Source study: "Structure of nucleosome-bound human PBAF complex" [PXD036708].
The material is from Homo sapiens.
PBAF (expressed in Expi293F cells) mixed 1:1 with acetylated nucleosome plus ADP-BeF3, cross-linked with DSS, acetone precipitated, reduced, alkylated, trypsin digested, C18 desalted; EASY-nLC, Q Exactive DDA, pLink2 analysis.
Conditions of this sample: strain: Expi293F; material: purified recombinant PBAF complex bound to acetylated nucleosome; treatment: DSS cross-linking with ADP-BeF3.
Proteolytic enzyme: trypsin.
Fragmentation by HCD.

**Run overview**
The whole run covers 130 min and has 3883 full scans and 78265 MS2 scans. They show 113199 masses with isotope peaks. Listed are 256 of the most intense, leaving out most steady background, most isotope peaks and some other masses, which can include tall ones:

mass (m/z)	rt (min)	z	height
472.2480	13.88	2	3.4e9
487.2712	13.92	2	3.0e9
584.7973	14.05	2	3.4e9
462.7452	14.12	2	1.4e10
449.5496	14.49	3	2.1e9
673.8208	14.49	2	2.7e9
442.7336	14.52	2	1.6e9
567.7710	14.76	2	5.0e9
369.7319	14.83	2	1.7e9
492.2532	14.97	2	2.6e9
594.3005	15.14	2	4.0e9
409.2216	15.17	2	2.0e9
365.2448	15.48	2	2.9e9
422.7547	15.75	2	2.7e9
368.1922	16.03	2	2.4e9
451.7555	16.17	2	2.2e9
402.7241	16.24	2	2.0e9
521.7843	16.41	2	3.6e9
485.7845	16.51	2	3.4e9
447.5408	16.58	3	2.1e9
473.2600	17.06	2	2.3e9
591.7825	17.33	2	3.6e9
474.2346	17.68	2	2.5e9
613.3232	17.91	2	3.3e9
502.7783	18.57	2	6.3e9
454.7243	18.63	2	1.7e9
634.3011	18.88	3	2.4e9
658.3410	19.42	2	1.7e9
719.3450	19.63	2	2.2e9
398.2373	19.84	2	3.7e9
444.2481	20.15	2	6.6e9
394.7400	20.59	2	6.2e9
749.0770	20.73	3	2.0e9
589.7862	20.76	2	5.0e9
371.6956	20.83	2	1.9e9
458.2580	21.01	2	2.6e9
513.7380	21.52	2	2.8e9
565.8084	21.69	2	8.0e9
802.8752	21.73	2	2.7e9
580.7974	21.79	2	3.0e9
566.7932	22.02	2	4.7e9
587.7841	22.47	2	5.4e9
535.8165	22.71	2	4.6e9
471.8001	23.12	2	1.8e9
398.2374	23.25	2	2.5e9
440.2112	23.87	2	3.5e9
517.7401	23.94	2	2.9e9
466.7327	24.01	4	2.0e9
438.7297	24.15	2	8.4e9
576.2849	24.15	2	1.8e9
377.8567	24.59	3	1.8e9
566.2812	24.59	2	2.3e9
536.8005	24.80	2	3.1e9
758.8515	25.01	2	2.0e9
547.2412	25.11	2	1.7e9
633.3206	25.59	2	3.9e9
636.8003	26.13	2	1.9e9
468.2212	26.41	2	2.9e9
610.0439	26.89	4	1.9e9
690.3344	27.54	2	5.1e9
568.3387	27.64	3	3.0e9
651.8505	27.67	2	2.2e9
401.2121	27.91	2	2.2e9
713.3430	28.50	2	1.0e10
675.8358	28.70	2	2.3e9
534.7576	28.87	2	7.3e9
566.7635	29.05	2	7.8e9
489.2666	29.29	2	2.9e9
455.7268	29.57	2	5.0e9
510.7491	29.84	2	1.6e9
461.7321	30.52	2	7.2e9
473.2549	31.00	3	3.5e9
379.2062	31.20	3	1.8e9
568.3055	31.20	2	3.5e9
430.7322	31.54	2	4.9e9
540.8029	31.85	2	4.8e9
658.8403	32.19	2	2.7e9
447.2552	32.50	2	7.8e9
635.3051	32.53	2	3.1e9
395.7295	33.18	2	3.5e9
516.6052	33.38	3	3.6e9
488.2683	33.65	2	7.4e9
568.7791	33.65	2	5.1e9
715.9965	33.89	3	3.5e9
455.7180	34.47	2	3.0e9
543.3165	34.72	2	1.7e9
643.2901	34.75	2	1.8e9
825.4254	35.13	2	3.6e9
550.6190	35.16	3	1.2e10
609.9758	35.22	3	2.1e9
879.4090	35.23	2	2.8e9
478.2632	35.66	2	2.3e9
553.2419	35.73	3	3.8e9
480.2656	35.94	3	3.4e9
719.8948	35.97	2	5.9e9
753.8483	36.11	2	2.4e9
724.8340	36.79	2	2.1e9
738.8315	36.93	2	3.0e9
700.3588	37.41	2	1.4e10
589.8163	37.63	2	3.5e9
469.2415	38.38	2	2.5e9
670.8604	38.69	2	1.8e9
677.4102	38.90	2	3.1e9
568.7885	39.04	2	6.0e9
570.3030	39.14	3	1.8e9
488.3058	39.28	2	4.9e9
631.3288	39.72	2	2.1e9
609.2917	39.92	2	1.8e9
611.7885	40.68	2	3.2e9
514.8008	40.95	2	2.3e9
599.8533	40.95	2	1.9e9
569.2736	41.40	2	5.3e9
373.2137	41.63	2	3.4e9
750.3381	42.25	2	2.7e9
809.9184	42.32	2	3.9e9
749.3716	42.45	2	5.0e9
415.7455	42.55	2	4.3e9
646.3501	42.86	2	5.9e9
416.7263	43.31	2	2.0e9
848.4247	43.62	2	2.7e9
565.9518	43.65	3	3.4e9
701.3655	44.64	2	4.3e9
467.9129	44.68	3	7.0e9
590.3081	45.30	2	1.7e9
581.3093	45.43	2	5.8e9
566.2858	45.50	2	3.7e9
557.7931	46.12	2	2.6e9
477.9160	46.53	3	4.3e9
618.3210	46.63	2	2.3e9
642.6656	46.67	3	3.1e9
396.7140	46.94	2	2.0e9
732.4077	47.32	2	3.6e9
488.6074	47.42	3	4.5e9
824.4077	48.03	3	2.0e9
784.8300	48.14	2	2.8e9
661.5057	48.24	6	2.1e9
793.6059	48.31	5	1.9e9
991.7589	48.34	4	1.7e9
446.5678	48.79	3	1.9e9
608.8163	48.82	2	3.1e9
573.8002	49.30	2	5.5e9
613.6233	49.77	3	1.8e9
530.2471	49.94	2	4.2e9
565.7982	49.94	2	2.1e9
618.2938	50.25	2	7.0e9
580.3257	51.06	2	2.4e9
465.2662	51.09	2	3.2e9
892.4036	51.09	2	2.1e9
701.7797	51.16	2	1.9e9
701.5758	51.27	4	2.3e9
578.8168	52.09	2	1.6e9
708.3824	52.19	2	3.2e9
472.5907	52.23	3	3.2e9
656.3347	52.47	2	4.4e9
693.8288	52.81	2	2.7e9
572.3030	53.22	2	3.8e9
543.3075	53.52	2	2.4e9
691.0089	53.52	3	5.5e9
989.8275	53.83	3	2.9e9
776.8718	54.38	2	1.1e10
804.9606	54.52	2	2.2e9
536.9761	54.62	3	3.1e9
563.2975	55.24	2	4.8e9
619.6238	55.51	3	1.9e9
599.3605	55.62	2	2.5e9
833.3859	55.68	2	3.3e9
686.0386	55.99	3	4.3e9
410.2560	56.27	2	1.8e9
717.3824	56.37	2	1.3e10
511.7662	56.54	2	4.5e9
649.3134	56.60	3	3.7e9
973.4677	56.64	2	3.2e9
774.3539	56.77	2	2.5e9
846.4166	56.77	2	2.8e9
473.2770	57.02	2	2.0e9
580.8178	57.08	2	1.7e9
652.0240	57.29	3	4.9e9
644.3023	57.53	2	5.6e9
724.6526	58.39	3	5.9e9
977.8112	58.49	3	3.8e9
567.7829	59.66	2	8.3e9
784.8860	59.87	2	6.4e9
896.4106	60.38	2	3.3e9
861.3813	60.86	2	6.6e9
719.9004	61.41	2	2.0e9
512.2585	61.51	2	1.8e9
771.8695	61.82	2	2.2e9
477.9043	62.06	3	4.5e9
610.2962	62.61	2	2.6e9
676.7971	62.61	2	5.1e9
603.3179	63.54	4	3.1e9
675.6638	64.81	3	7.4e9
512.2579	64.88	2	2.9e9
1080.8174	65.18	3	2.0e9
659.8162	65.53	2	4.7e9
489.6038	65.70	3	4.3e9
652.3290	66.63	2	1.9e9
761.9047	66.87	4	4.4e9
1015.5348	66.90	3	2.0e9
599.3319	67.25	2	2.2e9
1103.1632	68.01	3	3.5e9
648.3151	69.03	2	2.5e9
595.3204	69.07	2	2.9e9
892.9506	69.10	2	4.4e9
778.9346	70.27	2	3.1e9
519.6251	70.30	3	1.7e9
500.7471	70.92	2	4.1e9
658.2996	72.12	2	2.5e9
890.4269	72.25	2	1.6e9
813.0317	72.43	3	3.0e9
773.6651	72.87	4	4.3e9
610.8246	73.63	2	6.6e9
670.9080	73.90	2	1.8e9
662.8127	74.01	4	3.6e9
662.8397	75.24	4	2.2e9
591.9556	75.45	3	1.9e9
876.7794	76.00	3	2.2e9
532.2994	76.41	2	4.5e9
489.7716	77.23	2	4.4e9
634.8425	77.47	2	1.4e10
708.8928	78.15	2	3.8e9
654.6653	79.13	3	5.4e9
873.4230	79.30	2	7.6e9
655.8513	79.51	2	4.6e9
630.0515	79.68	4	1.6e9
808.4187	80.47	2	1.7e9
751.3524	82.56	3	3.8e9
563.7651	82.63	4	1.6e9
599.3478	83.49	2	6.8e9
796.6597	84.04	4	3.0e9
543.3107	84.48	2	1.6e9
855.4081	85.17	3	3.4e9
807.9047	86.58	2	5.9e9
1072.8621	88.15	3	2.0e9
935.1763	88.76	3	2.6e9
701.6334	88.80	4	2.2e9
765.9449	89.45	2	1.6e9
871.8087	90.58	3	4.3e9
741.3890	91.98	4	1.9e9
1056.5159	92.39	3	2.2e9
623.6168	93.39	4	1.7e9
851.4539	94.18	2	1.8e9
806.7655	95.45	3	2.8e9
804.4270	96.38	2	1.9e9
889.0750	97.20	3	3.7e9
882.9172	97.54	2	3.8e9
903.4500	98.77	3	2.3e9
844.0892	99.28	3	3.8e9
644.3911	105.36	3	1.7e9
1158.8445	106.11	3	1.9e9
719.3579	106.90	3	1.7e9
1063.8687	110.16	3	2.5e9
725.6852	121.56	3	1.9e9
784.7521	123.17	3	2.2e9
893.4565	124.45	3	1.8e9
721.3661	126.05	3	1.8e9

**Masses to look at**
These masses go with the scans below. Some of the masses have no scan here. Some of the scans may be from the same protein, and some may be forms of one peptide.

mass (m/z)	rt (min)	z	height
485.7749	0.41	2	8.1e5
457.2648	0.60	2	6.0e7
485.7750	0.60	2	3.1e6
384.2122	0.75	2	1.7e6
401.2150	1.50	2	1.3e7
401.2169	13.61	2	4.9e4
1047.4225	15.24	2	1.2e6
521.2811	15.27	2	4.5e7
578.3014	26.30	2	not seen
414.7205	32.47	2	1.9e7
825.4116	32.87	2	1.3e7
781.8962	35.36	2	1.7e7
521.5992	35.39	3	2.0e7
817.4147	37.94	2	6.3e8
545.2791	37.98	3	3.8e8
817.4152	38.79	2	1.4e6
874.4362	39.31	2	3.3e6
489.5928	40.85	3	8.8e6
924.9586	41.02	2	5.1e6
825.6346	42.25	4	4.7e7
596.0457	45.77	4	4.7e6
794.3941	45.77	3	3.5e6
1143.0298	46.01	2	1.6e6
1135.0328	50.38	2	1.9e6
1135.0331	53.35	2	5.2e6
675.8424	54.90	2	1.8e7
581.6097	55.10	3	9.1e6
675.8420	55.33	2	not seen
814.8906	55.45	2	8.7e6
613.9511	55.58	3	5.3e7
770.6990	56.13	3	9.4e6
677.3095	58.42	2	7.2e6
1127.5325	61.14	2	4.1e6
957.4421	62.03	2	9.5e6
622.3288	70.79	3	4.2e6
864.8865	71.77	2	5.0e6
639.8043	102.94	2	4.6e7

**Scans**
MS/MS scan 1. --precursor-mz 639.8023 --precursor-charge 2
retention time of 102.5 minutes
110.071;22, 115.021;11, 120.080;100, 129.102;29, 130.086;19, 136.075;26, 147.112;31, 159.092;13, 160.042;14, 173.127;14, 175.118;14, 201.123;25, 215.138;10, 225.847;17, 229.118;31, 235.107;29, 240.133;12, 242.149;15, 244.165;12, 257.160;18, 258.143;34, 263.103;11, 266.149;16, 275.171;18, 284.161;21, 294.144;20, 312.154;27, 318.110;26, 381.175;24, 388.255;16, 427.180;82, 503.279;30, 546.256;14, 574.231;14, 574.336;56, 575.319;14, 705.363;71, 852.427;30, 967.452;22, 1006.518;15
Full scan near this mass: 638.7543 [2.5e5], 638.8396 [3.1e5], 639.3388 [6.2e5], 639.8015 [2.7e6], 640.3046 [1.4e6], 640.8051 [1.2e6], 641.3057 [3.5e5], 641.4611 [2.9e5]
Ions assigned:
- 120.080: imm(F)
- 129.102: y1-H2O
- 130.086: y1-NH3
- 147.112: y1
- 173.127: internal-SI-CO
- 201.123: internal-SI
- 229.118: internal-ID
- 235.107: internal-DF-CO
- 242.149: internal-LQ
- 257.160: y2-H2O
- 258.143: y2-NH3
- 263.103: internal-DF
- 275.171: y2
- 284.161: a3
- 294.144: b3-H2O
- 312.154: b3
- 318.110: internal-MAD
- 388.255: y3
- 427.180: b4
- 503.279: y4
- 705.363: y6
- 852.427: y7
- 967.452: y8
First choice: [Gln->pyro-Glu]-QSIDFMADLQK
Estimated confidence: high
Could also be: none

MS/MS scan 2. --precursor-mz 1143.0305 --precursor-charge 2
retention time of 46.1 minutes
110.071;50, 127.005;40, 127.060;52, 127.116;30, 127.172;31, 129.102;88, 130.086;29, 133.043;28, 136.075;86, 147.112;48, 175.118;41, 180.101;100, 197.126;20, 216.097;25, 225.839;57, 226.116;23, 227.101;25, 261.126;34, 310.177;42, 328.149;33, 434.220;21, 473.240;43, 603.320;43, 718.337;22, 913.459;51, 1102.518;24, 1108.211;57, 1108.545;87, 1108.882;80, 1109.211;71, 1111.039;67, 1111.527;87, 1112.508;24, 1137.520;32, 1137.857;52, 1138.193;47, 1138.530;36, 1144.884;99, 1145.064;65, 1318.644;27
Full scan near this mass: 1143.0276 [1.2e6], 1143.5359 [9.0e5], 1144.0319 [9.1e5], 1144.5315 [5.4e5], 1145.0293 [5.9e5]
Ions assigned:
- 129.102: y1-H2O
- 130.086: y1-NH3
- 133.043: imm(C(cam))
- 136.075: imm(Y)
- 147.112: y1
- 197.126: b2-CH4SO
- 261.126: b2
- 310.177: y2
- 473.240: y3
- 913.459: y7
- 1111.039: parent-CH4SO^2
- 1318.644: y10
First choice: LM[Oxidation]C[Carbamidomethyl]TNAM[Oxidation]IYNKPETIYYK
Estimated confidence: fairly high
Could also be: none

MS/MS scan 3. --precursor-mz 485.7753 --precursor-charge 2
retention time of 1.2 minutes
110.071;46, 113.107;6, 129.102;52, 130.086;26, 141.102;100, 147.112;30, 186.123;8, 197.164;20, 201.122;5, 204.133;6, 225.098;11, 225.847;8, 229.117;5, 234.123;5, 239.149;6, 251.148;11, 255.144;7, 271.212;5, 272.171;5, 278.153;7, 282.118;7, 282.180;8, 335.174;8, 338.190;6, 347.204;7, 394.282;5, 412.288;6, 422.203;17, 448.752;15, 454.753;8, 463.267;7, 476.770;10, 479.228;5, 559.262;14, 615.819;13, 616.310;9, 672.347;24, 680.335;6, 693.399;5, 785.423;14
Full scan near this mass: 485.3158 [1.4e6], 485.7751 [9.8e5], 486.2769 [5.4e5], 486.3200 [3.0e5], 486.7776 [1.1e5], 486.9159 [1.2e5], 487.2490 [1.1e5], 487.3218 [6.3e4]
Ions assigned:
- 110.071: imm(H)
- 129.102: y1-H2O
- 130.086: y1-NH3
- 147.112: y1
- 186.123: b1
- 225.098: internal-HS
- 251.148: internal-LH
- 271.212: a2
- 278.153: y2
- 282.118: internal-HSG
- 282.180: b2-NH3
- 335.174: y3
- 347.204: b6^2
- 394.282: b3-H2O
- 412.288: b3
- 422.203: y4
- 476.770: parent-H2O^2
- 559.262: y5
- 672.347: y6
- 693.399: b6
- 785.423: y7
First choice: [Carbamidomethyl]-KLLHSGMK
Estimated confidence: medium
Could also be: K[Carbamidomethyl]LLHSGMK [very low]
These differ only in where the modification sits.

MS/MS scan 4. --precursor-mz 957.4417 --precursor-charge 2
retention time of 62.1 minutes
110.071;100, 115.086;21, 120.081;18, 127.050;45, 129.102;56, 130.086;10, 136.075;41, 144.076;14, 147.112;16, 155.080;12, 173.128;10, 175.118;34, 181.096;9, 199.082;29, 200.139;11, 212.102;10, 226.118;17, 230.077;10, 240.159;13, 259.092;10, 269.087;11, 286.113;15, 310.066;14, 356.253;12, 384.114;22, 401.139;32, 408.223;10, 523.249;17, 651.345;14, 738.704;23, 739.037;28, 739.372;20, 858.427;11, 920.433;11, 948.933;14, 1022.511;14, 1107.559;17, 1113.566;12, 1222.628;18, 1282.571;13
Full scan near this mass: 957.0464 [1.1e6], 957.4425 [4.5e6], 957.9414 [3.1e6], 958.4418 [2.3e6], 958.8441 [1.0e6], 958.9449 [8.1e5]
Ions assigned:
- 120.081: imm(F)
- 129.102: y1-H2O
- 130.086: y1-NH3
- 136.075: imm(Y)
- 144.076: a1
- 147.112: y1
- 269.087: b2-NH3
- 286.113: b2
- 384.114: b3-NH3
- 401.139: b3
- 408.223: y3
- 523.249: y4
- 651.345: y5
- 948.933: parent-NH3^2
- 1022.511: y8
- 1222.628: y10
First choice: [Carbamidomethyl]-NNDYQSIEELKDNFK
Estimated confidence: low
Could also be: none

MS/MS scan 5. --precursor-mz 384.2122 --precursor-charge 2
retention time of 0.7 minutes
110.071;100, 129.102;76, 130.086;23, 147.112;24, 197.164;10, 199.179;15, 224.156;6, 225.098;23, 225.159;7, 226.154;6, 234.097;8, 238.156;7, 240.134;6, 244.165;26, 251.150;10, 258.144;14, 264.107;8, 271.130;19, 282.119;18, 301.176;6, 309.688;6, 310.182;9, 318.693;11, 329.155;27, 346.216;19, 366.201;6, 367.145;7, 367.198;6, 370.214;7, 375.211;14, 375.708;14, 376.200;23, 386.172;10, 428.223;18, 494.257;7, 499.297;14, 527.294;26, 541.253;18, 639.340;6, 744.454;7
Ions assigned: no assignments
First choice: no reliable match

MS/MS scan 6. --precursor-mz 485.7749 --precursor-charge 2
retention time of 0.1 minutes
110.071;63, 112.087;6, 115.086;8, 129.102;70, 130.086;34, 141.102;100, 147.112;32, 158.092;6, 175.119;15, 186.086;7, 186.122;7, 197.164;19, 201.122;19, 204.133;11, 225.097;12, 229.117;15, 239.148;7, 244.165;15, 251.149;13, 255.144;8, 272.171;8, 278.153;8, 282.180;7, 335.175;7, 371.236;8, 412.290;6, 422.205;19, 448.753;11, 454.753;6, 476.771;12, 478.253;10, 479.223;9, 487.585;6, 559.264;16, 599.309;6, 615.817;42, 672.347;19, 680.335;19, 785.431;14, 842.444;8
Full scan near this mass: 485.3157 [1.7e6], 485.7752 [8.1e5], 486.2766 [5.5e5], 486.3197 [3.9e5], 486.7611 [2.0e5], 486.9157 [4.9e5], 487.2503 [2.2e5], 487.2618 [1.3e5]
Ions assigned:
- 110.071: imm(H)
- 129.102: y1-H2O
- 130.086: y1-NH3
- 147.112: y1
- 186.122: b1
- 278.153: y2
- 282.180: b2-NH3
- 335.175: y3
- 412.290: b3
- 422.205: y4
- 476.771: parent-H2O^2
- 559.264: y5
- 672.347: y6
- 785.431: y7
First choice: [Carbamidomethyl]-KLLHSGMK
Estimated confidence: medium
Could also be: K[Carbamidomethyl]LLHSGMK [very low]
These differ only in where the modification sits.

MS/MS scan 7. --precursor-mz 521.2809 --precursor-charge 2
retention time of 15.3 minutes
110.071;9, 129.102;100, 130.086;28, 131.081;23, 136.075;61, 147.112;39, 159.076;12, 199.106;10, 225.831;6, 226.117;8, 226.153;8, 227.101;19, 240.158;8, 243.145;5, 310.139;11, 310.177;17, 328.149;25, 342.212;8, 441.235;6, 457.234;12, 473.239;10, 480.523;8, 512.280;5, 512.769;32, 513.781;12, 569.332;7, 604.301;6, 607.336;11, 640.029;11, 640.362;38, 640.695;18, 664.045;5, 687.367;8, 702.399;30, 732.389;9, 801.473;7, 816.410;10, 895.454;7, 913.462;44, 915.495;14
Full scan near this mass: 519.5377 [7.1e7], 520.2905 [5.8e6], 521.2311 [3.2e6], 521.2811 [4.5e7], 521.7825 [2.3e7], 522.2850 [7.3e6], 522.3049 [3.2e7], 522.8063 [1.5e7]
Compared with scan 2, this peptide measures about 1243.50 Da lighter. Shared peaks include that scan's y1, y2, y3 and y7.
Ions assigned:
- 129.102: y1-H2O
- 130.086: y1-NH3
- 136.075: imm(Y)
- 147.112: y1
- 199.106: internal-PE-CO
- 226.153: b2
- 227.101: internal-PE
- 310.139: internal-PET-H2O
- 310.177: y2
- 328.149: internal-PET
- 441.235: internal-PETI
- 457.234: y7^2
- 473.239: y3
- 512.280: parent-H2O^2
- 512.769: parent-NH3^2
- 569.332: b5
- 687.367: y5
- 732.389: b6
- 816.410: y6
- 895.454: b7
- 913.462: y7
First choice: KPETIYYK
Estimated confidence: high
Could also be: none

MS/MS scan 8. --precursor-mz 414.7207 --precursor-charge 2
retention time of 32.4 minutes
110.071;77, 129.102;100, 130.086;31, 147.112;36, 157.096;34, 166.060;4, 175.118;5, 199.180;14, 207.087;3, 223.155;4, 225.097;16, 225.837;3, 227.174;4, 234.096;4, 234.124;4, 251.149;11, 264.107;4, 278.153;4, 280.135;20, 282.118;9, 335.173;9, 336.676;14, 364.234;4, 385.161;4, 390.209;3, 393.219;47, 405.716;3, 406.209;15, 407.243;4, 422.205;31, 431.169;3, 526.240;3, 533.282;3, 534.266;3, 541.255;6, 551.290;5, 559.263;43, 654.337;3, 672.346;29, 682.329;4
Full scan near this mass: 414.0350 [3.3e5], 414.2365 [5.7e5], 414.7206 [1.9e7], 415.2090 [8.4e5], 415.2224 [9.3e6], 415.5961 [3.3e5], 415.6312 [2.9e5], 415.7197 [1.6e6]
Ions assigned:
- 110.071: imm(H)
- 129.102: a1
- 130.086: y1-NH3
- 147.112: y1
- 157.096: b1
- 207.087: internal-HS-H2O
- 223.155: internal-LH-CO
- 225.097: internal-HS
- 251.149: internal-LH
- 264.107: internal-HSG-H2O
- 278.153: y2
- 280.135: y5^2
- 282.118: internal-HSG
- 335.173: y3
- 336.676: y6^2
- 405.716: parent-H2O^2
- 406.209: parent-NH3^2
- 422.205: y4
- 533.282: b5-H2O
- 541.255: y5-H2O
- 551.290: b5
- 559.263: y5
- 654.337: y6-H2O
- 672.346: y6
- 682.329: b6
First choice: [Carbamyl]-LLHSGMK
Estimated confidence: fairly high
Could also be: none

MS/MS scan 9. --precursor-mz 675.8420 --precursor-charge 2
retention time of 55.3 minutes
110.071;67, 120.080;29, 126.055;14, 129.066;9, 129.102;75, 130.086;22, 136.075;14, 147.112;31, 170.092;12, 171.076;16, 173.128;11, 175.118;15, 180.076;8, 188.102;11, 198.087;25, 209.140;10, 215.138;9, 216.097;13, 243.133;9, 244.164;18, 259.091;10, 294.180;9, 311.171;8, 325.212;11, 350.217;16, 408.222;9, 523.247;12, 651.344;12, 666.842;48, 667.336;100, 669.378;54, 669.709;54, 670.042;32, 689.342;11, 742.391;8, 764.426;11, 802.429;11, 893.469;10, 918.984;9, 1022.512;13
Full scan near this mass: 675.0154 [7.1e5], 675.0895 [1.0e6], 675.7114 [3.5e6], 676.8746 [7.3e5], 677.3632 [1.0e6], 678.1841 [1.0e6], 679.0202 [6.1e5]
Ions assigned:
- 120.080: imm(F)
- 129.102: y1-H2O
- 130.086: y1-NH3
- 147.112: y1
- 188.102: a2
- 198.087: b2-H2O
- 215.138: internal-IE-CO
- 216.097: b2
- 243.133: internal-IE
- 259.091: internal-EE
- 294.180: y2
- 311.171: b3-H2O
- 408.222: y3
- 523.247: y4
- 651.344: y5
- 666.842: parent-H2O^2
- 667.336: parent-NH3^2
- 764.426: y6
- 893.469: y7
- 1022.512: y8
First choice: QSIEELKDNFK
Estimated confidence: high
Could also be: none

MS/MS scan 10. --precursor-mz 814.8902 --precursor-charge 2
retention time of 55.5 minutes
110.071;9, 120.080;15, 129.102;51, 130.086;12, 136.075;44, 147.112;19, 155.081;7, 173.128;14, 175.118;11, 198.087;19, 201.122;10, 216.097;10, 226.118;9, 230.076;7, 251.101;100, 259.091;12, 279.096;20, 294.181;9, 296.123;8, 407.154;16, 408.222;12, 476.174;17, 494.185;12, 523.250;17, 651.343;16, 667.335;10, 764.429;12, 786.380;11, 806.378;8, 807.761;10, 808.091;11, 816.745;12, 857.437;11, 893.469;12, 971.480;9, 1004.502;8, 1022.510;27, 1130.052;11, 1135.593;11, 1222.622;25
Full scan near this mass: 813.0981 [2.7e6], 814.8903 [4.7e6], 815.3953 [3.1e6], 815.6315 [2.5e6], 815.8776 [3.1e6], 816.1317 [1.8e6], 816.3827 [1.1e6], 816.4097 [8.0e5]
Relative to scan 9, the neutral mass is about 278.10 Da heavier. The peaks in common include scan 9's y1, y2, y3, y4, y5, y6, y7 and y8. Moved by the same mass: that scan's b2 to 494.185 (b4 here).
Ions assigned:
- 120.080: imm(F)
- 129.102: y1-H2O
- 130.086: y1-NH3
- 136.075: imm(Y)
- 147.112: y1
- 173.128: internal-SI-CO
- 198.087: internal-QS-H2O
- 201.122: internal-SI
- 216.097: internal-QS
- 230.076: internal-DN
- 251.101: a2
- 259.091: internal-EE
- 279.096: b2
- 294.181: y2
- 407.154: b3
- 408.222: y3
- 476.174: b4-H2O
- 494.185: b4
- 523.250: y4
- 651.343: y5
- 667.335: y11-NH3^2
- 764.429: y6
- 806.378: parent-NH3^2
- 893.469: y7
- 1004.502: y8-H2O
- 1022.510: y8
- 1135.593: y9
- 1222.622: y10
First choice: DYQSIEELKDNFK
Estimated confidence: high
Could also be: none

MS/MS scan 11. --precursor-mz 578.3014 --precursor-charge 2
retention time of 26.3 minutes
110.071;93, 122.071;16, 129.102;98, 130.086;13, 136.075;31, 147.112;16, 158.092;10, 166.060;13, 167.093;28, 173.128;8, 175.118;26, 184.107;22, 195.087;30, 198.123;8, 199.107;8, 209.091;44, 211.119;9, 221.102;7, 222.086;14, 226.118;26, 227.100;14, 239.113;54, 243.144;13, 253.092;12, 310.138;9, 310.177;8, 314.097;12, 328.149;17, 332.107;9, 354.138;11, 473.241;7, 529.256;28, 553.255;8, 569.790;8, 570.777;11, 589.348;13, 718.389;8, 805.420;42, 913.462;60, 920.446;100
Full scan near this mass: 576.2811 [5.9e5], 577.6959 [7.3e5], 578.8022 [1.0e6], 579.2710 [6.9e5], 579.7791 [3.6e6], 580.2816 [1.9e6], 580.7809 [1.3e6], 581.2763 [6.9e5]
Against scan 7, this peptide measures about 114.04 Da heavier. Shared peaks include that scan's y1, y2, y3 and y7.
Ions assigned:
- 129.102: y1-H2O
- 130.086: y1-NH3
- 136.075: imm(Y)
- 147.112: y1
- 226.118: b2-NH3
- 243.144: b2
- 310.177: y2
- 473.241: y3
- 553.255: b5-NH3
- 569.790: parent-NH3^2
- 913.462: y7
First choice: NKPETIYYK
Estimated confidence: high
Could also be: none

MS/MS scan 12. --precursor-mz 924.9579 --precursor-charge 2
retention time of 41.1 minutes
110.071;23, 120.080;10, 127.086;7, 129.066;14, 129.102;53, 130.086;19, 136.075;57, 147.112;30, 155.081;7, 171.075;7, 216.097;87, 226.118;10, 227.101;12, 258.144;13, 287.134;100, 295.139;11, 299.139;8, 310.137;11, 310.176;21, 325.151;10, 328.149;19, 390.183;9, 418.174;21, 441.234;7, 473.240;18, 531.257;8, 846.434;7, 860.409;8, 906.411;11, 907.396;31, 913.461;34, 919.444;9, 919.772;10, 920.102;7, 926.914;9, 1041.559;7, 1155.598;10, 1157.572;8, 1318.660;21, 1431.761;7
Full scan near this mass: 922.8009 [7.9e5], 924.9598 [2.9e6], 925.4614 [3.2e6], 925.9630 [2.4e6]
Relative to scan 11, the neutral mass is about 693.31 Da heavier. Recurring here: scan 11's y1, y2, y3 and y7.
Ions assigned:
- 129.102: y1-H2O
- 130.086: y1-NH3
- 136.075: imm(Y)
- 147.112: y1
- 216.097: b2
- 227.101: internal-PE
- 287.134: b3
- 310.137: internal-PET-H2O
- 310.176: y2
- 328.149: internal-PET
- 418.174: b4
- 441.234: internal-PETI
- 473.240: y3
- 531.257: b5
- 913.461: y7
- 1041.559: y8
- 1155.598: y9
- 1318.660: y10
- 1431.761: y11
First choice: TNAMIYNKPETIYYK
Estimated confidence: high
Could also be: none

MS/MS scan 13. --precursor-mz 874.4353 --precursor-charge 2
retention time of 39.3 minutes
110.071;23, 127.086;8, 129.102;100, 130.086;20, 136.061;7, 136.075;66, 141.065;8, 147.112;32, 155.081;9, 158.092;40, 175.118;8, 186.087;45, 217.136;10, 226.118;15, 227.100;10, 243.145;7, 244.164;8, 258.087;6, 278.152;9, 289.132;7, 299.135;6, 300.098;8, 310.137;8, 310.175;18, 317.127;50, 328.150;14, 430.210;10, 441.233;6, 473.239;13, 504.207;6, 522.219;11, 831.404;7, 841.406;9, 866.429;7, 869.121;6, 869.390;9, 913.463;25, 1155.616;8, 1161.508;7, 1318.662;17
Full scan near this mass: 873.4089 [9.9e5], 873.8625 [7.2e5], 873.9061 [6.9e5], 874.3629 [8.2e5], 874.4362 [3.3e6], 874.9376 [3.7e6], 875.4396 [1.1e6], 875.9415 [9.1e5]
Against scan 12, this peptide measures about 101.05 Da lighter. Recurring here: scan 12's y1, y2, y3, y7 and y10. Moved by the same mass: that scan's b3 to 186.087 (b2 here), b4 to 317.127 (b3 here), b5 to 430.210 (b4 here).
Ions assigned:
- 129.102: y1-H2O
- 130.086: y1-NH3
- 136.075: imm(Y)
- 147.112: y1
- 158.092: a2
- 186.087: b2
- 227.100: internal-PE
- 243.145: internal-NK
- 289.132: a3
- 300.098: b3-NH3
- 310.137: internal-PET-H2O
- 310.175: y2
- 317.127: b3
- 328.150: internal-PET
- 430.210: b4
- 441.233: internal-PETI
- 473.239: y3
- 913.463: y7
- 1318.662: y10
First choice: NAMIYNKPETIYYK
Estimated confidence: high
Could also be: none

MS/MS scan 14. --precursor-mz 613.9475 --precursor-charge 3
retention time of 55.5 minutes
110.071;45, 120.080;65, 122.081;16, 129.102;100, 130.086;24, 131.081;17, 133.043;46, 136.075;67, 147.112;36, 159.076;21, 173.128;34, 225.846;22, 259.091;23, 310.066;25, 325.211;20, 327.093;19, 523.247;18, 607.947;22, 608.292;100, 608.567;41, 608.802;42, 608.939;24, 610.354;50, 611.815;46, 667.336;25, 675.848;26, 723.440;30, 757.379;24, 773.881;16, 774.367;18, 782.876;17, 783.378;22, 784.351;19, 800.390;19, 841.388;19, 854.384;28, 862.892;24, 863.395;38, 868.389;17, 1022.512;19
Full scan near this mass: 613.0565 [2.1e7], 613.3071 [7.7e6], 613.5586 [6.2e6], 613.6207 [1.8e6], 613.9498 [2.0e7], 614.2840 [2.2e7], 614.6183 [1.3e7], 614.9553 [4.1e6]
Compared with scan 10, the neutral mass is about 211.05 Da heavier. Recurring here: that scan's y1, y4 and y8.
Ions assigned:
- 120.080: imm(F)
- 129.102: y1-H2O
- 130.086: y1-NH3
- 136.075: imm(Y)
- 147.112: y1
- 310.066: b3-NH3
- 327.093: b3
- 523.247: y4
- 607.947: parent-H2O^3
- 611.815: y10^2
- 667.336: y11-NH3^2
- 675.848: y11^2
- 757.379: y12^2
- 863.395: y14^2
- 1022.512: y8
First choice: NN[Ammonia-loss]DYQSIEELKDNFK
Estimated confidence: low
Could also be: N[Ammonia-loss]NDYQSIEELKDNFK [very low]
These differ only in where the modification sits.

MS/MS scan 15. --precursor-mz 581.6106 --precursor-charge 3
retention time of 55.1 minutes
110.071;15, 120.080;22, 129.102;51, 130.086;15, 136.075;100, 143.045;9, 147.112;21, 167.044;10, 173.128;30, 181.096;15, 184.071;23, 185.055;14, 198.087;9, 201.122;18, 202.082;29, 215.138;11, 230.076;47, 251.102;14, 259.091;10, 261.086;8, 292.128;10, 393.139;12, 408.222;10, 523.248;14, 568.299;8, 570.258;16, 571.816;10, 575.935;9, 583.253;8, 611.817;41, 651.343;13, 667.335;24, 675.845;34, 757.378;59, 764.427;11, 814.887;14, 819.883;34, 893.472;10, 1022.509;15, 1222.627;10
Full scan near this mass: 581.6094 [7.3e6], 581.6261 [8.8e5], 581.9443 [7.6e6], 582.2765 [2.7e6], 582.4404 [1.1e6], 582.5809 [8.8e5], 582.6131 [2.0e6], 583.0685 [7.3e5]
Against scan 10, this peptide measures about 114.04 Da heavier. The peaks in common include scan 10's y1, y3, y4, y5, y6, y7, y8 and y10. Shifted by that mass: that scan's b2 to 393.139 (b3 here).
Ions assigned:
- 120.080: imm(F)
- 129.102: y1-H2O
- 130.086: y1-NH3
- 136.075: imm(Y)
- 147.112: y1
- 173.128: internal-SI-CO
- 201.122: internal-SI
- 202.082: a2
- 230.076: b2
- 259.091: internal-EE
- 292.128: internal-YQ
- 393.139: b3
- 408.222: y3
- 523.248: y4
- 568.299: y9^2
- 575.935: parent-NH3^3
- 611.817: y10^2
- 651.343: y5
- 667.335: y11-NH3^2
- 675.845: y11^2
- 757.378: y12^2
- 764.427: y6
- 814.887: y13^2
- 893.472: y7
- 1022.509: y8
- 1222.627: y10
First choice: NDYQSIEELKDNFK
Estimated confidence: high
Could also be: none

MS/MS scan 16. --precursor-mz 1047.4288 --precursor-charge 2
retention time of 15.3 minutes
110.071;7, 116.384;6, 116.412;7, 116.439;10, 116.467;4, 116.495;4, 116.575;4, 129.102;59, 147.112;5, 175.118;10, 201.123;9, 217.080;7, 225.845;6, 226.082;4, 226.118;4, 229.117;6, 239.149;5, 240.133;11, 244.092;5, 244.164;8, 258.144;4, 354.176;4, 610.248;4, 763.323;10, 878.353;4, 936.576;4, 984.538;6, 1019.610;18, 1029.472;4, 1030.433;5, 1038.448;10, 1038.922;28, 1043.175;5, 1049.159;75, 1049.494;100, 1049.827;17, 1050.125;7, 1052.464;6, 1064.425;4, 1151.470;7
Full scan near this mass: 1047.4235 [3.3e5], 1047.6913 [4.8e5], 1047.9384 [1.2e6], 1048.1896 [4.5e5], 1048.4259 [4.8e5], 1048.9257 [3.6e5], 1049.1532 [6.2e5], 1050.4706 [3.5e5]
Ions assigned:
- 175.118: y1
- 239.149: b2-H2O
- 240.133: b2-NH3
- 354.176: b3
- 610.248: b6-NH3
- 763.323: y6
- 878.353: y7
- 1030.433: b10
- 1038.448: parent-H2O^2
- 1038.922: parent-NH3^2
- 1064.425: y9
- 1151.470: y10
First choice: QKD[Dehydrated]GTDTSQSGEDGGC[Carbamidomethyl]WQR
Estimated confidence: very low
Could also be: QKDGTD[Dehydrated]TSQSGEDGGC[Carbamidomethyl]WQR [very low]; QKDGT[Dehydrated]DTSQSGEDGGC[Carbamidomethyl]WQR [very low]
These differ only in where the modification sits.

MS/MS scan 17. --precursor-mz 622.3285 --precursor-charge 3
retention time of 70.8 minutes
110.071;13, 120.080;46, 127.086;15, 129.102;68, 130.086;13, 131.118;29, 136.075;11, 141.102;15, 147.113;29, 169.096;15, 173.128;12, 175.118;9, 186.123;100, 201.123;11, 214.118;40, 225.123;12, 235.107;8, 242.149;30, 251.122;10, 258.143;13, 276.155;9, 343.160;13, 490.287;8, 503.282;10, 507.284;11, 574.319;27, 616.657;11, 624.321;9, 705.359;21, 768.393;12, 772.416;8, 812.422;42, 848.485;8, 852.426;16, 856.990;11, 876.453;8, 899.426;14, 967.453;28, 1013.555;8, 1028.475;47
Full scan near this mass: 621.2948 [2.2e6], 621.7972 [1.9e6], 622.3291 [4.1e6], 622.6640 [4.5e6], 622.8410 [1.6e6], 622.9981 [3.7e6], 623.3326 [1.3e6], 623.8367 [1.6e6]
Against scan 1, this peptide measures about 586.37 Da heavier. Shared peaks include scan 1's y1, y4, y6, y7 and y8. Moved by the same mass: scan 1's b4 to 1013.555 (b9 here).
Ions assigned:
- 120.080: imm(F)
- 129.102: y1-H2O
- 130.086: y1-NH3
- 147.113: y1
- 225.123: b2-NH3
- 242.149: b2
- 258.143: y2-NH3
- 503.282: y4
- 507.284: b9^2
- 574.319: y5
- 616.657: parent-NH3^3
- 705.359: y6
- 812.422: y14^2
- 852.426: y7
- 876.453: y15^2
- 967.453: y8
- 1013.555: b9
First choice: IQSLKQSIDFMADLQK
Estimated confidence: high
Could also be: none
Looks chimeric with: NVEMFMTIEK/2 at m/z 621.30, with b2 214.118, y2 276.155, b3 343.160, y4 490.287, y6 768.393, y8 1028.475

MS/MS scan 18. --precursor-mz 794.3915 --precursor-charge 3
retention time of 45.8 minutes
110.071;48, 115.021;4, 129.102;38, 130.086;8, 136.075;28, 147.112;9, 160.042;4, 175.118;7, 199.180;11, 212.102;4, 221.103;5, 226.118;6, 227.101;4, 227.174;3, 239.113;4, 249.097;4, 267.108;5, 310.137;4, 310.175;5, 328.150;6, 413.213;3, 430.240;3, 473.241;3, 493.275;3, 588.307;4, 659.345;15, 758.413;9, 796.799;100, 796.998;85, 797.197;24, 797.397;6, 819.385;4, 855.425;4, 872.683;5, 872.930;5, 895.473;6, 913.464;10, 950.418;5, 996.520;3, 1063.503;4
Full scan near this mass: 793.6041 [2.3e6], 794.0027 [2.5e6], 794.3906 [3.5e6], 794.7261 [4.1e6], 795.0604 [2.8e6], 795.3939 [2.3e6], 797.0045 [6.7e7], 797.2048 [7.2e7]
Compared with scan 12, this peptide measures about 532.25 Da heavier. Shared peaks include scan 12's y1, y2, y3 and y7. Moved by the same mass: scan 12's b3 to 819.385 (b7 here), b4 to 950.418 (b8 here), b5 to 1063.503 (b9 here).
Ions assigned:
- 129.102: y1-H2O
- 130.086: y1-NH3
- 136.075: imm(Y)
- 147.112: y1
- 310.175: y2
- 473.241: y3
- 819.385: b7
- 913.464: y7
- 950.418: b8
- 1063.503: b9
First choice: KLMC[Carbamidomethyl]TNAMIYNKPETIYYK
Estimated confidence: fairly high
Could also be: none

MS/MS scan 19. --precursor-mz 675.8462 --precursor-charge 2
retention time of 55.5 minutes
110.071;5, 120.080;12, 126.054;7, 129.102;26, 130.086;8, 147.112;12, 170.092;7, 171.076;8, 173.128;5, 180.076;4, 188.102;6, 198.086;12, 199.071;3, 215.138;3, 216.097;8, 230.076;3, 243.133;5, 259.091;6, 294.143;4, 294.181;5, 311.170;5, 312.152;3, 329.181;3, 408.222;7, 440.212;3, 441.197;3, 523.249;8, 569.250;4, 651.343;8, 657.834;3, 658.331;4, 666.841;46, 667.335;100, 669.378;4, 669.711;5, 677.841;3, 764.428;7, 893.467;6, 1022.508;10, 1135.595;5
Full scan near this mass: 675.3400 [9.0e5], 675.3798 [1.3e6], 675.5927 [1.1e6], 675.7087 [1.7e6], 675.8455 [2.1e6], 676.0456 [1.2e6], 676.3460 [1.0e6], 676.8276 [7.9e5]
Same precursor as scan 9 and at about the same time. Recurring here: scan 9's y1, y2, y3, y4, y5, y6, y7 and y8.
Ions assigned:
- 120.080: imm(F)
- 129.102: y1-H2O
- 130.086: y1-NH3
- 147.112: y1
- 188.102: a2
- 198.086: b2-H2O
- 199.071: b2-NH3
- 215.138: internal-IE-CO
- 216.097: b2
- 230.076: internal-DN
- 243.133: internal-IE
- 259.091: internal-EE
- 294.181: y2
- 311.170: b3-H2O
- 312.152: b3-NH3
- 329.181: b3
- 408.222: y3
- 440.212: b4-H2O
- 441.197: b4-NH3
- 523.249: y4
- 569.250: b5-H2O
- 651.343: y5
- 666.841: parent-H2O^2
- 667.335: parent-NH3^2
- 764.428: y6
- 893.467: y7
- 1022.508: y8
- 1135.595: y9
First choice: QSIEELKDNFK
Estimated confidence: high
Could also be: none

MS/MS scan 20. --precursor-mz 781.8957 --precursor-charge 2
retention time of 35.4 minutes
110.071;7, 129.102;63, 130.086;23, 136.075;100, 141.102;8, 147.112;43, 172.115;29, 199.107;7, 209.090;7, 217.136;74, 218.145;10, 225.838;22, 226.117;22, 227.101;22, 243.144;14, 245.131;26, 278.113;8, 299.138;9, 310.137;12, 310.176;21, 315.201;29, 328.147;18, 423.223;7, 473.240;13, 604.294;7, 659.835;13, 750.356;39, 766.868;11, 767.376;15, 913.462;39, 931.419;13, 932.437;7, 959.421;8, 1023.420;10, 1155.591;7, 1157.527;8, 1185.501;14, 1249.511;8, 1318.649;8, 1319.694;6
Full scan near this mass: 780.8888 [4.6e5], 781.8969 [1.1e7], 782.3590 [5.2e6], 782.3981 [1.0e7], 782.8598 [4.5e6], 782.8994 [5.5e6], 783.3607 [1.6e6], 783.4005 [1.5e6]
Compared with scan 13, the neutral mass is about 185.08 Da lighter. Recurring here: that scan's y1, y2, y3, y7 and y10. Shifted by that mass: that scan's b4 to 245.131 (b2 here).
Ions assigned:
- 129.102: y1-H2O
- 130.086: y1-NH3
- 136.075: imm(Y)
- 147.112: y1
- 199.107: internal-PE-CO
- 209.090: internal-PE-H2O
- 217.136: a2
- 227.101: internal-PE
- 243.144: internal-NK
- 245.131: b2
- 278.113: internal-YN
- 310.137: internal-PET-H2O
- 310.176: y2
- 328.147: internal-PET
- 473.240: y3
- 604.294: internal-PETIY
- 659.835: y10^2
- 913.462: y7
- 1155.591: y9
- 1318.649: y10
First choice: MIYNKPETIYYK
Estimated confidence: high
Could also be: none

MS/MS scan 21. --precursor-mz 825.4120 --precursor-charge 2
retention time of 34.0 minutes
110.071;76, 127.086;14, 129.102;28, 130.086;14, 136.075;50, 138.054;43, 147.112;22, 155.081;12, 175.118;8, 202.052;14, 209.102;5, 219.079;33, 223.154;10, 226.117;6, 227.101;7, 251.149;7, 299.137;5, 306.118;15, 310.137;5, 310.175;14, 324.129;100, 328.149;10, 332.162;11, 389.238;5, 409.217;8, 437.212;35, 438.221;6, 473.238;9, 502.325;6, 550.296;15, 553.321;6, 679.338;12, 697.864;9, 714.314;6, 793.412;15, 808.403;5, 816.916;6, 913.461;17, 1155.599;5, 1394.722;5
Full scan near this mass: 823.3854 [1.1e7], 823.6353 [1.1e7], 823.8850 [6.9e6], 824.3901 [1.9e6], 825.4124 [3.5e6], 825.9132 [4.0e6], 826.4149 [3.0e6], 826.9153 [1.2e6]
Compared with scan 2, this peptide measures about 635.24 Da lighter. The peaks in common include scan 2's y1, y2, y3 and y7.
Ions assigned:
- 129.102: y1-H2O
- 130.086: y1-NH3
- 136.075: imm(Y)
- 147.112: y1
- 155.081: b2-CH4SO
- 219.079: b2
- 310.137: internal-PET-H2O
- 310.175: y2
- 328.149: internal-PET
- 332.162: b3
- 473.238: y3
- 793.412: parent-CH4SO^2
- 913.461: y7
- 1155.599: y9
First choice: AM[Oxidation]IYNKPETIYYK
Estimated confidence: high
Could also be: none

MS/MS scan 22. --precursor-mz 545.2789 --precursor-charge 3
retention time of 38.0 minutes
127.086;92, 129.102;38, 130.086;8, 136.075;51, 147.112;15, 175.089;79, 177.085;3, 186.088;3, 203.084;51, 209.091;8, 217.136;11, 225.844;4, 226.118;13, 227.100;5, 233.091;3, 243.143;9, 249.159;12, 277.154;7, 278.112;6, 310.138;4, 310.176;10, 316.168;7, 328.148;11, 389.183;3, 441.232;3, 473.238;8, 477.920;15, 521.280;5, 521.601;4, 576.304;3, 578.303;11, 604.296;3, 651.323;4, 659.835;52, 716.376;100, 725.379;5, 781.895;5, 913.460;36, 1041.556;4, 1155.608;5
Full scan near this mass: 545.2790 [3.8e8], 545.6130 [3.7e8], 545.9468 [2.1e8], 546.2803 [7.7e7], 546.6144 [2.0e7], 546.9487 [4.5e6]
Relative to scan 21, the neutral mass is about 15.99 Da lighter. The peaks in common include that scan's y1, y2, y3, y7 and y9. Moved by the same mass: that scan's b2 to 203.084, b3 to 316.168.
Ions assigned:
- 129.102: y1-H2O
- 130.086: y1-NH3
- 136.075: imm(Y)
- 147.112: y1
- 175.089: a2
- 203.084: b2
- 209.091: internal-PE-H2O
- 227.100: internal-PE
- 243.143: internal-NK
- 249.159: internal-IY-CO
- 277.154: internal-IY
- 278.112: internal-YN
- 310.138: internal-PET-H2O
- 310.176: y2
- 316.168: b3
- 328.148: internal-PET
- 441.232: internal-PETI
- 473.238: y3
- 477.920: y11^3
- 521.280: y8^2
- 521.601: y12^3
- 578.303: y9^2
- 604.296: internal-PETIY
- 651.323: y10-NH3^2
- 659.835: y10^2
- 716.376: y11^2
- 781.895: y12^2
- 913.460: y7
- 1041.556: y8
- 1155.608: y9
First choice: AMIYNKPETIYYK
Estimated confidence: high
Could also be: none

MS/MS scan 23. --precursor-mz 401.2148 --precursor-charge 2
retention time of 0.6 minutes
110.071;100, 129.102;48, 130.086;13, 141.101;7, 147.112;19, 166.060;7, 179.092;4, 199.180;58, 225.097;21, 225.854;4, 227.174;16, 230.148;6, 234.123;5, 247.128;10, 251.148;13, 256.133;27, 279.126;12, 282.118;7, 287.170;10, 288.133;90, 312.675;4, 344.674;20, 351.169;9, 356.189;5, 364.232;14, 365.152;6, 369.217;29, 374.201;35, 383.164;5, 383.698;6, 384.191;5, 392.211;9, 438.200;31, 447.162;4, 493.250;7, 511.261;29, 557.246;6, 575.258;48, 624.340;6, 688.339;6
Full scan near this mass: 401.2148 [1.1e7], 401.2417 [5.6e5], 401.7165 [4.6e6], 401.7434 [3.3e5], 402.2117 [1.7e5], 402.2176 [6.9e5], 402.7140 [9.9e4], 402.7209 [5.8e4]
Ions assigned:
- 110.071: imm(H)
- 129.102: y1-H2O
- 130.086: y1-NH3
- 147.112: y1
- 199.180: a2
- 225.097: internal-HS
- 227.174: b2
- 230.148: y2-CH4SO
- 251.148: internal-LH
- 256.133: y5-CH4SO^2
- 279.126: y5-H2O^2
- 282.118: internal-HSG
- 287.170: y3-CH4SO
- 288.133: y5^2
- 312.675: y6-CH4SO^2
- 344.674: y6^2
- 351.169: y3
- 364.232: b3
- 369.217: parent-CH4SO^2
- 374.201: y4-CH4SO
- 392.211: parent-H2O^2
- 438.200: y4
- 511.261: y5-CH4SO
- 557.246: y5-H2O
- 575.258: y5
- 624.340: y6-CH4SO
- 688.339: y6
First choice: LLHSGM[Oxidation]K
Estimated confidence: high
Could also be: none

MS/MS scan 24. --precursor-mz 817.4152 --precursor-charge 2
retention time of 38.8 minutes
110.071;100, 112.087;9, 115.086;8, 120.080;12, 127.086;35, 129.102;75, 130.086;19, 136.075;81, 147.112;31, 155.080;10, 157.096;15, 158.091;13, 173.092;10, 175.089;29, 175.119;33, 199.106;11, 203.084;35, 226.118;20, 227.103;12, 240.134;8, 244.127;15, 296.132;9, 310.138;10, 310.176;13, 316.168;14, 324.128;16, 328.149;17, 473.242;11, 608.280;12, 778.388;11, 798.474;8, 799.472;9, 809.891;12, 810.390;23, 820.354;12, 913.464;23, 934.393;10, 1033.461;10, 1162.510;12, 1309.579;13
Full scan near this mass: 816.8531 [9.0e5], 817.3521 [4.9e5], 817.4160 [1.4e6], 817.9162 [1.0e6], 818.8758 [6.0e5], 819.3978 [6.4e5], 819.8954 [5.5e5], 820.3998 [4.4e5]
The same neutral mass as scan 22, in a different charge state. The peaks in common include that scan's b2, b3, y1, y2, y3 and y7.
Ions assigned:
- 129.102: y1-H2O
- 130.086: y1-NH3
- 136.075: imm(Y)
- 147.112: y1
- 175.089: a2
- 203.084: b2
- 310.138: internal-PET-H2O
- 310.176: y2
- 316.168: b3
- 328.149: internal-PET
- 473.242: y3
- 913.464: y7
First choice: AMIYNKPETIYYK
Estimated confidence: high
Could also be: none

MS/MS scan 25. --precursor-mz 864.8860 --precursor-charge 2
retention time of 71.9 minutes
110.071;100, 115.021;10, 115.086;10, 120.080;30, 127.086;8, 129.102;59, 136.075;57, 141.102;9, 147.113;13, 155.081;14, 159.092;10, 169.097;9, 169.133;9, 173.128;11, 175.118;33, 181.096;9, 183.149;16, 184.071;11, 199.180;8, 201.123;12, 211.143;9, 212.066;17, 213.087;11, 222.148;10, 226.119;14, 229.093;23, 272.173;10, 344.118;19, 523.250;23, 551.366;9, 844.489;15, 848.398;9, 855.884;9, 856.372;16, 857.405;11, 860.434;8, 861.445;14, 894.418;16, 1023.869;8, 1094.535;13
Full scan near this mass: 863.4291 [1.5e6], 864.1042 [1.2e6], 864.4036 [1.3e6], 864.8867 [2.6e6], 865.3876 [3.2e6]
Ions assigned:
- 120.080: imm(F)
- 136.075: imm(Y)
- 212.066: b2-NH3
- 229.093: b2
- 344.118: b3
- 523.250: y4
- 855.884: parent-H2O^2
- 856.372: parent-NH3^2
- 894.418: y7
- 1094.535: y9
First choice: NNDYQSIEELKDNF
Estimated confidence: fairly high
Could also be: none

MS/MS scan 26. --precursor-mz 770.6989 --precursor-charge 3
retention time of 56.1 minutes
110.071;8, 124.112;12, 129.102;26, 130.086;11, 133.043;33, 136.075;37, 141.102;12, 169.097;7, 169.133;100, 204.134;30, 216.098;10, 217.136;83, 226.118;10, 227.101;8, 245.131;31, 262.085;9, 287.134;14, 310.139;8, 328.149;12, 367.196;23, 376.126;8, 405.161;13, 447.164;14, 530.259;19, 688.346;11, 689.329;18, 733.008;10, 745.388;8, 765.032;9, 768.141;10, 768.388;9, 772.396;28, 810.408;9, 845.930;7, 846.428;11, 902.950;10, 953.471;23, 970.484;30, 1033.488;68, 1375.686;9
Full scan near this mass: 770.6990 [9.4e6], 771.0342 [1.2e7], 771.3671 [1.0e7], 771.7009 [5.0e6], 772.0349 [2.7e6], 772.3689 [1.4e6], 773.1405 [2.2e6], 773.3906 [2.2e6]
Ions assigned: no assignments
First choice: no reliable match

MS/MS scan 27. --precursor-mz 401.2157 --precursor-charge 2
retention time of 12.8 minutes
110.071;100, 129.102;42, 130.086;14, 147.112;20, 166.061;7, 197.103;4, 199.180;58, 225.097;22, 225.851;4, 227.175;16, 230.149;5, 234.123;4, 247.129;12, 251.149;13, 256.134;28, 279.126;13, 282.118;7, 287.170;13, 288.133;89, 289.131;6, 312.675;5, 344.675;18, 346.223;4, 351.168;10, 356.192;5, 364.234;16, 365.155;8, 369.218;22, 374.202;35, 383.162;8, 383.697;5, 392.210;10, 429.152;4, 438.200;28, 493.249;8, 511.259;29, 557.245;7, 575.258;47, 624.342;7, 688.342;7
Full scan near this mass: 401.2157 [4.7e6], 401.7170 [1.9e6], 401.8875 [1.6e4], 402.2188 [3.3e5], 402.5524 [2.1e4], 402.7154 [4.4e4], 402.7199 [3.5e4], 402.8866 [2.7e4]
Same precursor as scan 23, but 12 min later. Recurring here: scan 23's b3, y1, y3, y4, y5, y5^2, y6 and y6^2.
Ions assigned:
- 110.071: imm(H)
- 129.102: y1-H2O
- 130.086: y1-NH3
- 147.112: y1
- 197.103: internal-HS-CO
- 199.180: a2
- 225.097: internal-HS
- 227.175: b2
- 230.149: y2-CH4SO
- 251.149: internal-LH
- 256.134: y5-CH4SO^2
- 279.126: y5-H2O^2
- 282.118: internal-HSG
- 287.170: y3-CH4SO
- 288.133: y5^2
- 312.675: y6-CH4SO^2
- 344.675: y6^2
- 346.223: b3-H2O
- 351.168: y3
- 364.234: b3
- 369.218: parent-CH4SO^2
- 374.202: y4-CH4SO
- 392.210: parent-H2O^2
- 429.152: internal-HSGM[Oxidation]
- 438.200: y4
- 511.259: y5-CH4SO
- 557.245: y5-H2O
- 575.258: y5
- 624.342: y6-CH4SO
- 688.342: y6
First choice: LLHSGM[Oxidation]K
Estimated confidence: high
Could also be: none

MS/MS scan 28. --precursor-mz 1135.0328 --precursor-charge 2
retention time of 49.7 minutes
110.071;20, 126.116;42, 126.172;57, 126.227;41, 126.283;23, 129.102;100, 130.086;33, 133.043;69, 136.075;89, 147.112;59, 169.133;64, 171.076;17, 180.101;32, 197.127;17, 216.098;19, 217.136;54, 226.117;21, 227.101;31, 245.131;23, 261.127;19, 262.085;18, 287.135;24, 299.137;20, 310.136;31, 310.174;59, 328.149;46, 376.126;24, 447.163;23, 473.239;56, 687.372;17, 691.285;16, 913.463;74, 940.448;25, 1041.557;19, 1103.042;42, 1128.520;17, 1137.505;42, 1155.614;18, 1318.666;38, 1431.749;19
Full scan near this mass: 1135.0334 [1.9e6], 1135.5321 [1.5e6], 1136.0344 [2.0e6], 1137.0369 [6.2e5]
Relative to scan 2, this peptide measures about 16.00 Da lighter. Recurring here: scan 2's y1, y2, y3, y7 and y10. Moved by the same mass: that scan's b2 to 245.131.
Ions assigned:
- 129.102: y1-H2O
- 130.086: y1-NH3
- 133.043: imm(C(cam))
- 136.075: imm(Y)
- 147.112: y1
- 217.136: a2
- 245.131: b2
- 287.135: internal-TNA
- 310.174: y2
- 328.149: internal-PET
- 376.126: internal-C[Carbamidomethyl]TN
- 447.163: internal-C[Carbamidomethyl]TNA
- 473.239: y3
- 687.372: y5
- 691.285: b6
- 913.463: y7
- 1041.557: y8
- 1103.042: parent-CH4SO^2
- 1155.614: y9
- 1318.666: y10
- 1431.749: y11
First choice: LMC[Carbamidomethyl]TNAM[Oxidation]IYNKPETIYYK
Estimated confidence: fairly high
Could also be: none

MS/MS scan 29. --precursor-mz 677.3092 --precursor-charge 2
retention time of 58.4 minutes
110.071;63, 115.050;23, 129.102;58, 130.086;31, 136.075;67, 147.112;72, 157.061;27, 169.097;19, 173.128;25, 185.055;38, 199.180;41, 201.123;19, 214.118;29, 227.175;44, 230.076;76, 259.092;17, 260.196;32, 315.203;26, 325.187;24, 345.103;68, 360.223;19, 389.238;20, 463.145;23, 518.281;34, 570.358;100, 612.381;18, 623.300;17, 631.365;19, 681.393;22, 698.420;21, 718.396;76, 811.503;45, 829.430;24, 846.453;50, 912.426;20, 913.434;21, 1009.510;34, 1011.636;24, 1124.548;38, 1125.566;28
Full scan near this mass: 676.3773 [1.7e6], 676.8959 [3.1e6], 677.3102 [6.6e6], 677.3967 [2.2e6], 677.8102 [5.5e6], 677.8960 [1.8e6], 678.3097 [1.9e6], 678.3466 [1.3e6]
Ions assigned:
- 129.102: y1-H2O
- 130.086: y1-NH3
- 136.075: imm(Y)
- 147.112: y1
- 173.128: internal-SI-CO
- 201.123: internal-SI
- 230.076: b2
- 259.092: internal-EE
- 260.196: y2
- 345.103: b3
- 389.238: y3
- 518.281: y4
- 631.365: y5
- 718.396: y6
- 829.430: y7-NH3
- 846.453: y7
- 1009.510: y8
- 1124.548: y9
First choice: NN[Deamidated]DYQSIEELK
Estimated confidence: medium
Could also be: N[Deamidated]NDYQSIEELK [very low]
These differ only in where the modification sits.

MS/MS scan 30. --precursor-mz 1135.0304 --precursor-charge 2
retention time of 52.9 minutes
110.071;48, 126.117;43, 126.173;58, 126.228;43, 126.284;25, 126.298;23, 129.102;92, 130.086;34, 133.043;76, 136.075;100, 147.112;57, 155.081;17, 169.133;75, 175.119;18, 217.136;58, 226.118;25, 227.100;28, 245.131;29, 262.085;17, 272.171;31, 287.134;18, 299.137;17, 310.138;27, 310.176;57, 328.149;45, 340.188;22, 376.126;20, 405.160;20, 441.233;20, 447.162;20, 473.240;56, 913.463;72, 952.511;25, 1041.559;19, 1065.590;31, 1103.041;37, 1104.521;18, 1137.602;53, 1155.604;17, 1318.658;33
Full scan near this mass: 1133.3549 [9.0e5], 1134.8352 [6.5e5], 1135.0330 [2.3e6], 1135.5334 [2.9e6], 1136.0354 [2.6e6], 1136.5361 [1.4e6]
Same precursor as scan 28, but 3 min later. Shared peaks include that scan's b2, y1, y2, y3, y7, y8, y9 and y10.
Ions assigned:
- 129.102: y1-H2O
- 130.086: y1-NH3
- 133.043: imm(C(cam))
- 136.075: imm(Y)
- 147.112: y1
- 217.136: a2
- 245.131: b2
- 287.134: internal-TNA
- 310.138: internal-PET-H2O
- 310.176: y2
- 328.149: internal-PET
- 376.126: internal-C[Carbamidomethyl]TN
- 405.160: b3
- 441.233: internal-PETI
- 447.162: internal-C[Carbamidomethyl]TNA
- 473.240: y3
- 913.463: y7
- 1041.559: y8
- 1103.041: parent-CH4SO^2
- 1137.602: y9-H2O
- 1155.604: y9
- 1318.658: y10
First choice: LMC[Carbamidomethyl]TNAM[Oxidation]IYNKPETIYYK
Estimated confidence: high
Could also be: none

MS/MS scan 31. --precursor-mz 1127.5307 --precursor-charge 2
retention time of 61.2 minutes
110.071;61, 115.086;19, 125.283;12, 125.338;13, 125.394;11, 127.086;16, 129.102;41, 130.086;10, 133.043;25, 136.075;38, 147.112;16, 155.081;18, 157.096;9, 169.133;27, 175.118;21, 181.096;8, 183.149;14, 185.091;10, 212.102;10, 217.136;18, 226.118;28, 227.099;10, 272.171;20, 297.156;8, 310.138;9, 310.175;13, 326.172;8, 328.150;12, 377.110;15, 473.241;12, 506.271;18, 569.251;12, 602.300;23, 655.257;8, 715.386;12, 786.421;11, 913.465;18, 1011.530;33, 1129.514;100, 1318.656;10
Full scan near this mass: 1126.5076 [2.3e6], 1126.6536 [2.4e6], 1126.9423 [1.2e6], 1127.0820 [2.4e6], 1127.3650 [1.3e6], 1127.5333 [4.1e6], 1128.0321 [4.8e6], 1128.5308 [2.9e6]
Ions assigned:
- 129.102: y1-H2O
- 130.086: y1-NH3
- 133.043: imm(C(cam))
- 136.075: imm(Y)
- 147.112: y1
- 217.136: a2
- 310.175: y2
- 473.241: y3
- 913.465: y7
- 1318.656: y10
First choice: LMC[Carbamidomethyl]TN[Deamidated]AMIYNKPETIYYK
Estimated confidence: low
Could also be: LMC[Carbamidomethyl]TNAMIYNKPETIYYK at M+1 [very low]
Deamidation and a 13C precursor both add about 1 Da.

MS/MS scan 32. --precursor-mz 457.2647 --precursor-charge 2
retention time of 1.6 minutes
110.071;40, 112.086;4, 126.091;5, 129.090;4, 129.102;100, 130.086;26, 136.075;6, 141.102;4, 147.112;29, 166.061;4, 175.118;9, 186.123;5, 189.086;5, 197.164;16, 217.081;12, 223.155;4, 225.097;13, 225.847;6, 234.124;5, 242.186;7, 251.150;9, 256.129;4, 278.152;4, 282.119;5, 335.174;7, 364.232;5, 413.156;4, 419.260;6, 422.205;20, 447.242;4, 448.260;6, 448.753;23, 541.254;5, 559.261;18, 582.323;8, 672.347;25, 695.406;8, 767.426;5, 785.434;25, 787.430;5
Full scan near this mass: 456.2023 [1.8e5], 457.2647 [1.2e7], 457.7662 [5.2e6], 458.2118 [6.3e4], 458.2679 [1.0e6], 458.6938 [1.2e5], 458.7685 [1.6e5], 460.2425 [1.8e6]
Against scan 8, this peptide measures about 85.09 Da heavier. Recurring here: scan 8's y1, y2, y3, y4, y5 and y6. Moved by the same mass: that scan's b1 to 242.186 (b2 here), b6 to 767.426 (b7 here).
Ions assigned:
- 110.071: imm(H)
- 129.102: y1-H2O
- 130.086: y1-NH3
- 147.112: y1
- 223.155: internal-LH-CO
- 225.097: internal-HS
- 242.186: b2
- 251.150: internal-LH
- 278.152: y2
- 282.119: internal-HSG
- 335.174: y3
- 364.232: internal-LLH
- 413.156: internal-HSGM
- 422.205: y4
- 448.260: parent-H2O^2
- 448.753: parent-NH3^2
- 541.254: y5-H2O
- 559.261: y5
- 672.347: y6
- 767.426: b7
- 785.434: y7
First choice: KLLHSGMK
Estimated confidence: high
Could also be: none

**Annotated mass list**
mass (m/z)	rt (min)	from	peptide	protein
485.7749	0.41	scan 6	[Carbamidomethyl]-KLLHSGMK (site uncertain)	BRD7
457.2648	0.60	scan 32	KLLHSGMK	BRD7
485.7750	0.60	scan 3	[Carbamidomethyl]-KLLHSGMK (site uncertain)	BRD7
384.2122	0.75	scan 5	unknown	-
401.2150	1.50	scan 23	LLHSGM[Oxidation]K	BRD7
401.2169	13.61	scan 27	LLHSGM[Oxidation]K	BRD7
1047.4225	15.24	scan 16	QKD[Dehydrated]GTDTSQSGEDGGC[Carbamidomethyl]WQR (only a guess)	BRD7, if the peptide is right
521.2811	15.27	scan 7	KPETIYYK	BRD7
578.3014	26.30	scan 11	NKPETIYYK	BRD7
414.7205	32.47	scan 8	[Carbamyl]-LLHSGMK	BRD7
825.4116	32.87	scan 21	AM[Oxidation]IYNKPETIYYK	BRD7
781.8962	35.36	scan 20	MIYNKPETIYYK	BRD7
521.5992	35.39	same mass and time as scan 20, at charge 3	MIYNKPETIYYK	BRD7
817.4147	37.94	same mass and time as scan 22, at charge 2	AMIYNKPETIYYK	BRD7
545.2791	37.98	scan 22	AMIYNKPETIYYK	BRD7
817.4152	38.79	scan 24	AMIYNKPETIYYK	BRD7
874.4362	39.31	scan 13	NAMIYNKPETIYYK	BRD7
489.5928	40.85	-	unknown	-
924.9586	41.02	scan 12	TNAMIYNKPETIYYK	BRD7
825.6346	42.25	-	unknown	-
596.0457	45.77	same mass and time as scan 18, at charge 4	KLMC[Carbamidomethyl]TNAMIYNKPETIYYK	BRD7
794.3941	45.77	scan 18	KLMC[Carbamidomethyl]TNAMIYNKPETIYYK	BRD7
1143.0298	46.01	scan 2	LM[Oxidation]C[Carbamidomethyl]TNAM[Oxidation]IYNKPETIYYK	BRD7
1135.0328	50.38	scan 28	LMC[Carbamidomethyl]TNAM[Oxidation]IYNKPETIYYK	BRD7
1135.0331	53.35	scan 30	LMC[Carbamidomethyl]TNAM[Oxidation]IYNKPETIYYK	BRD7
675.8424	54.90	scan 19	QSIEELKDNFK	BRD7
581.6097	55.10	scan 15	NDYQSIEELKDNFK	BRD7
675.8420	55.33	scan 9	QSIEELKDNFK	BRD7
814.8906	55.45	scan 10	DYQSIEELKDNFK	BRD7
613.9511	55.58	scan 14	NN[Ammonia-loss]DYQSIEELKDNFK (uncertain)	BRD7, if the peptide is right
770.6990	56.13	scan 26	unknown	-
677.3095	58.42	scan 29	NN[Deamidated]DYQSIEELK (site uncertain)	BRD7
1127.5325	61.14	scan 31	LMC[Carbamidomethyl]TN[Deamidated]AMIYNKPETIYYK (only a guess)	BRD7, if the peptide is right
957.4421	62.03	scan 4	[Carbamidomethyl]-NNDYQSIEELKDNFK (uncertain)	BRD7, if the peptide is right
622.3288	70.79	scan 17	IQSLKQSIDFMADLQK	BRD7
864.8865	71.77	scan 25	NNDYQSIEELKDNF	BRD7
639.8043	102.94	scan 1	[Gln->pyro-Glu]-QSIDFMADLQK	BRD7

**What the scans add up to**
- Scans 1, 2, 3, 6, 7, 8, 9, 10, 11, 12, 13, 15, 17, 18, 19, 20, 21, 22, 23, 24, 25, 27, 28, 29, 30 and 32: 17 peptides of Bromodomain-containing protein 7 (BRD7, Q9NPI1). These scans cover residues 187-219, 223-230 and 237-252 of its 651 residues. Scans 4, 14, 16 and 31 may belong here too.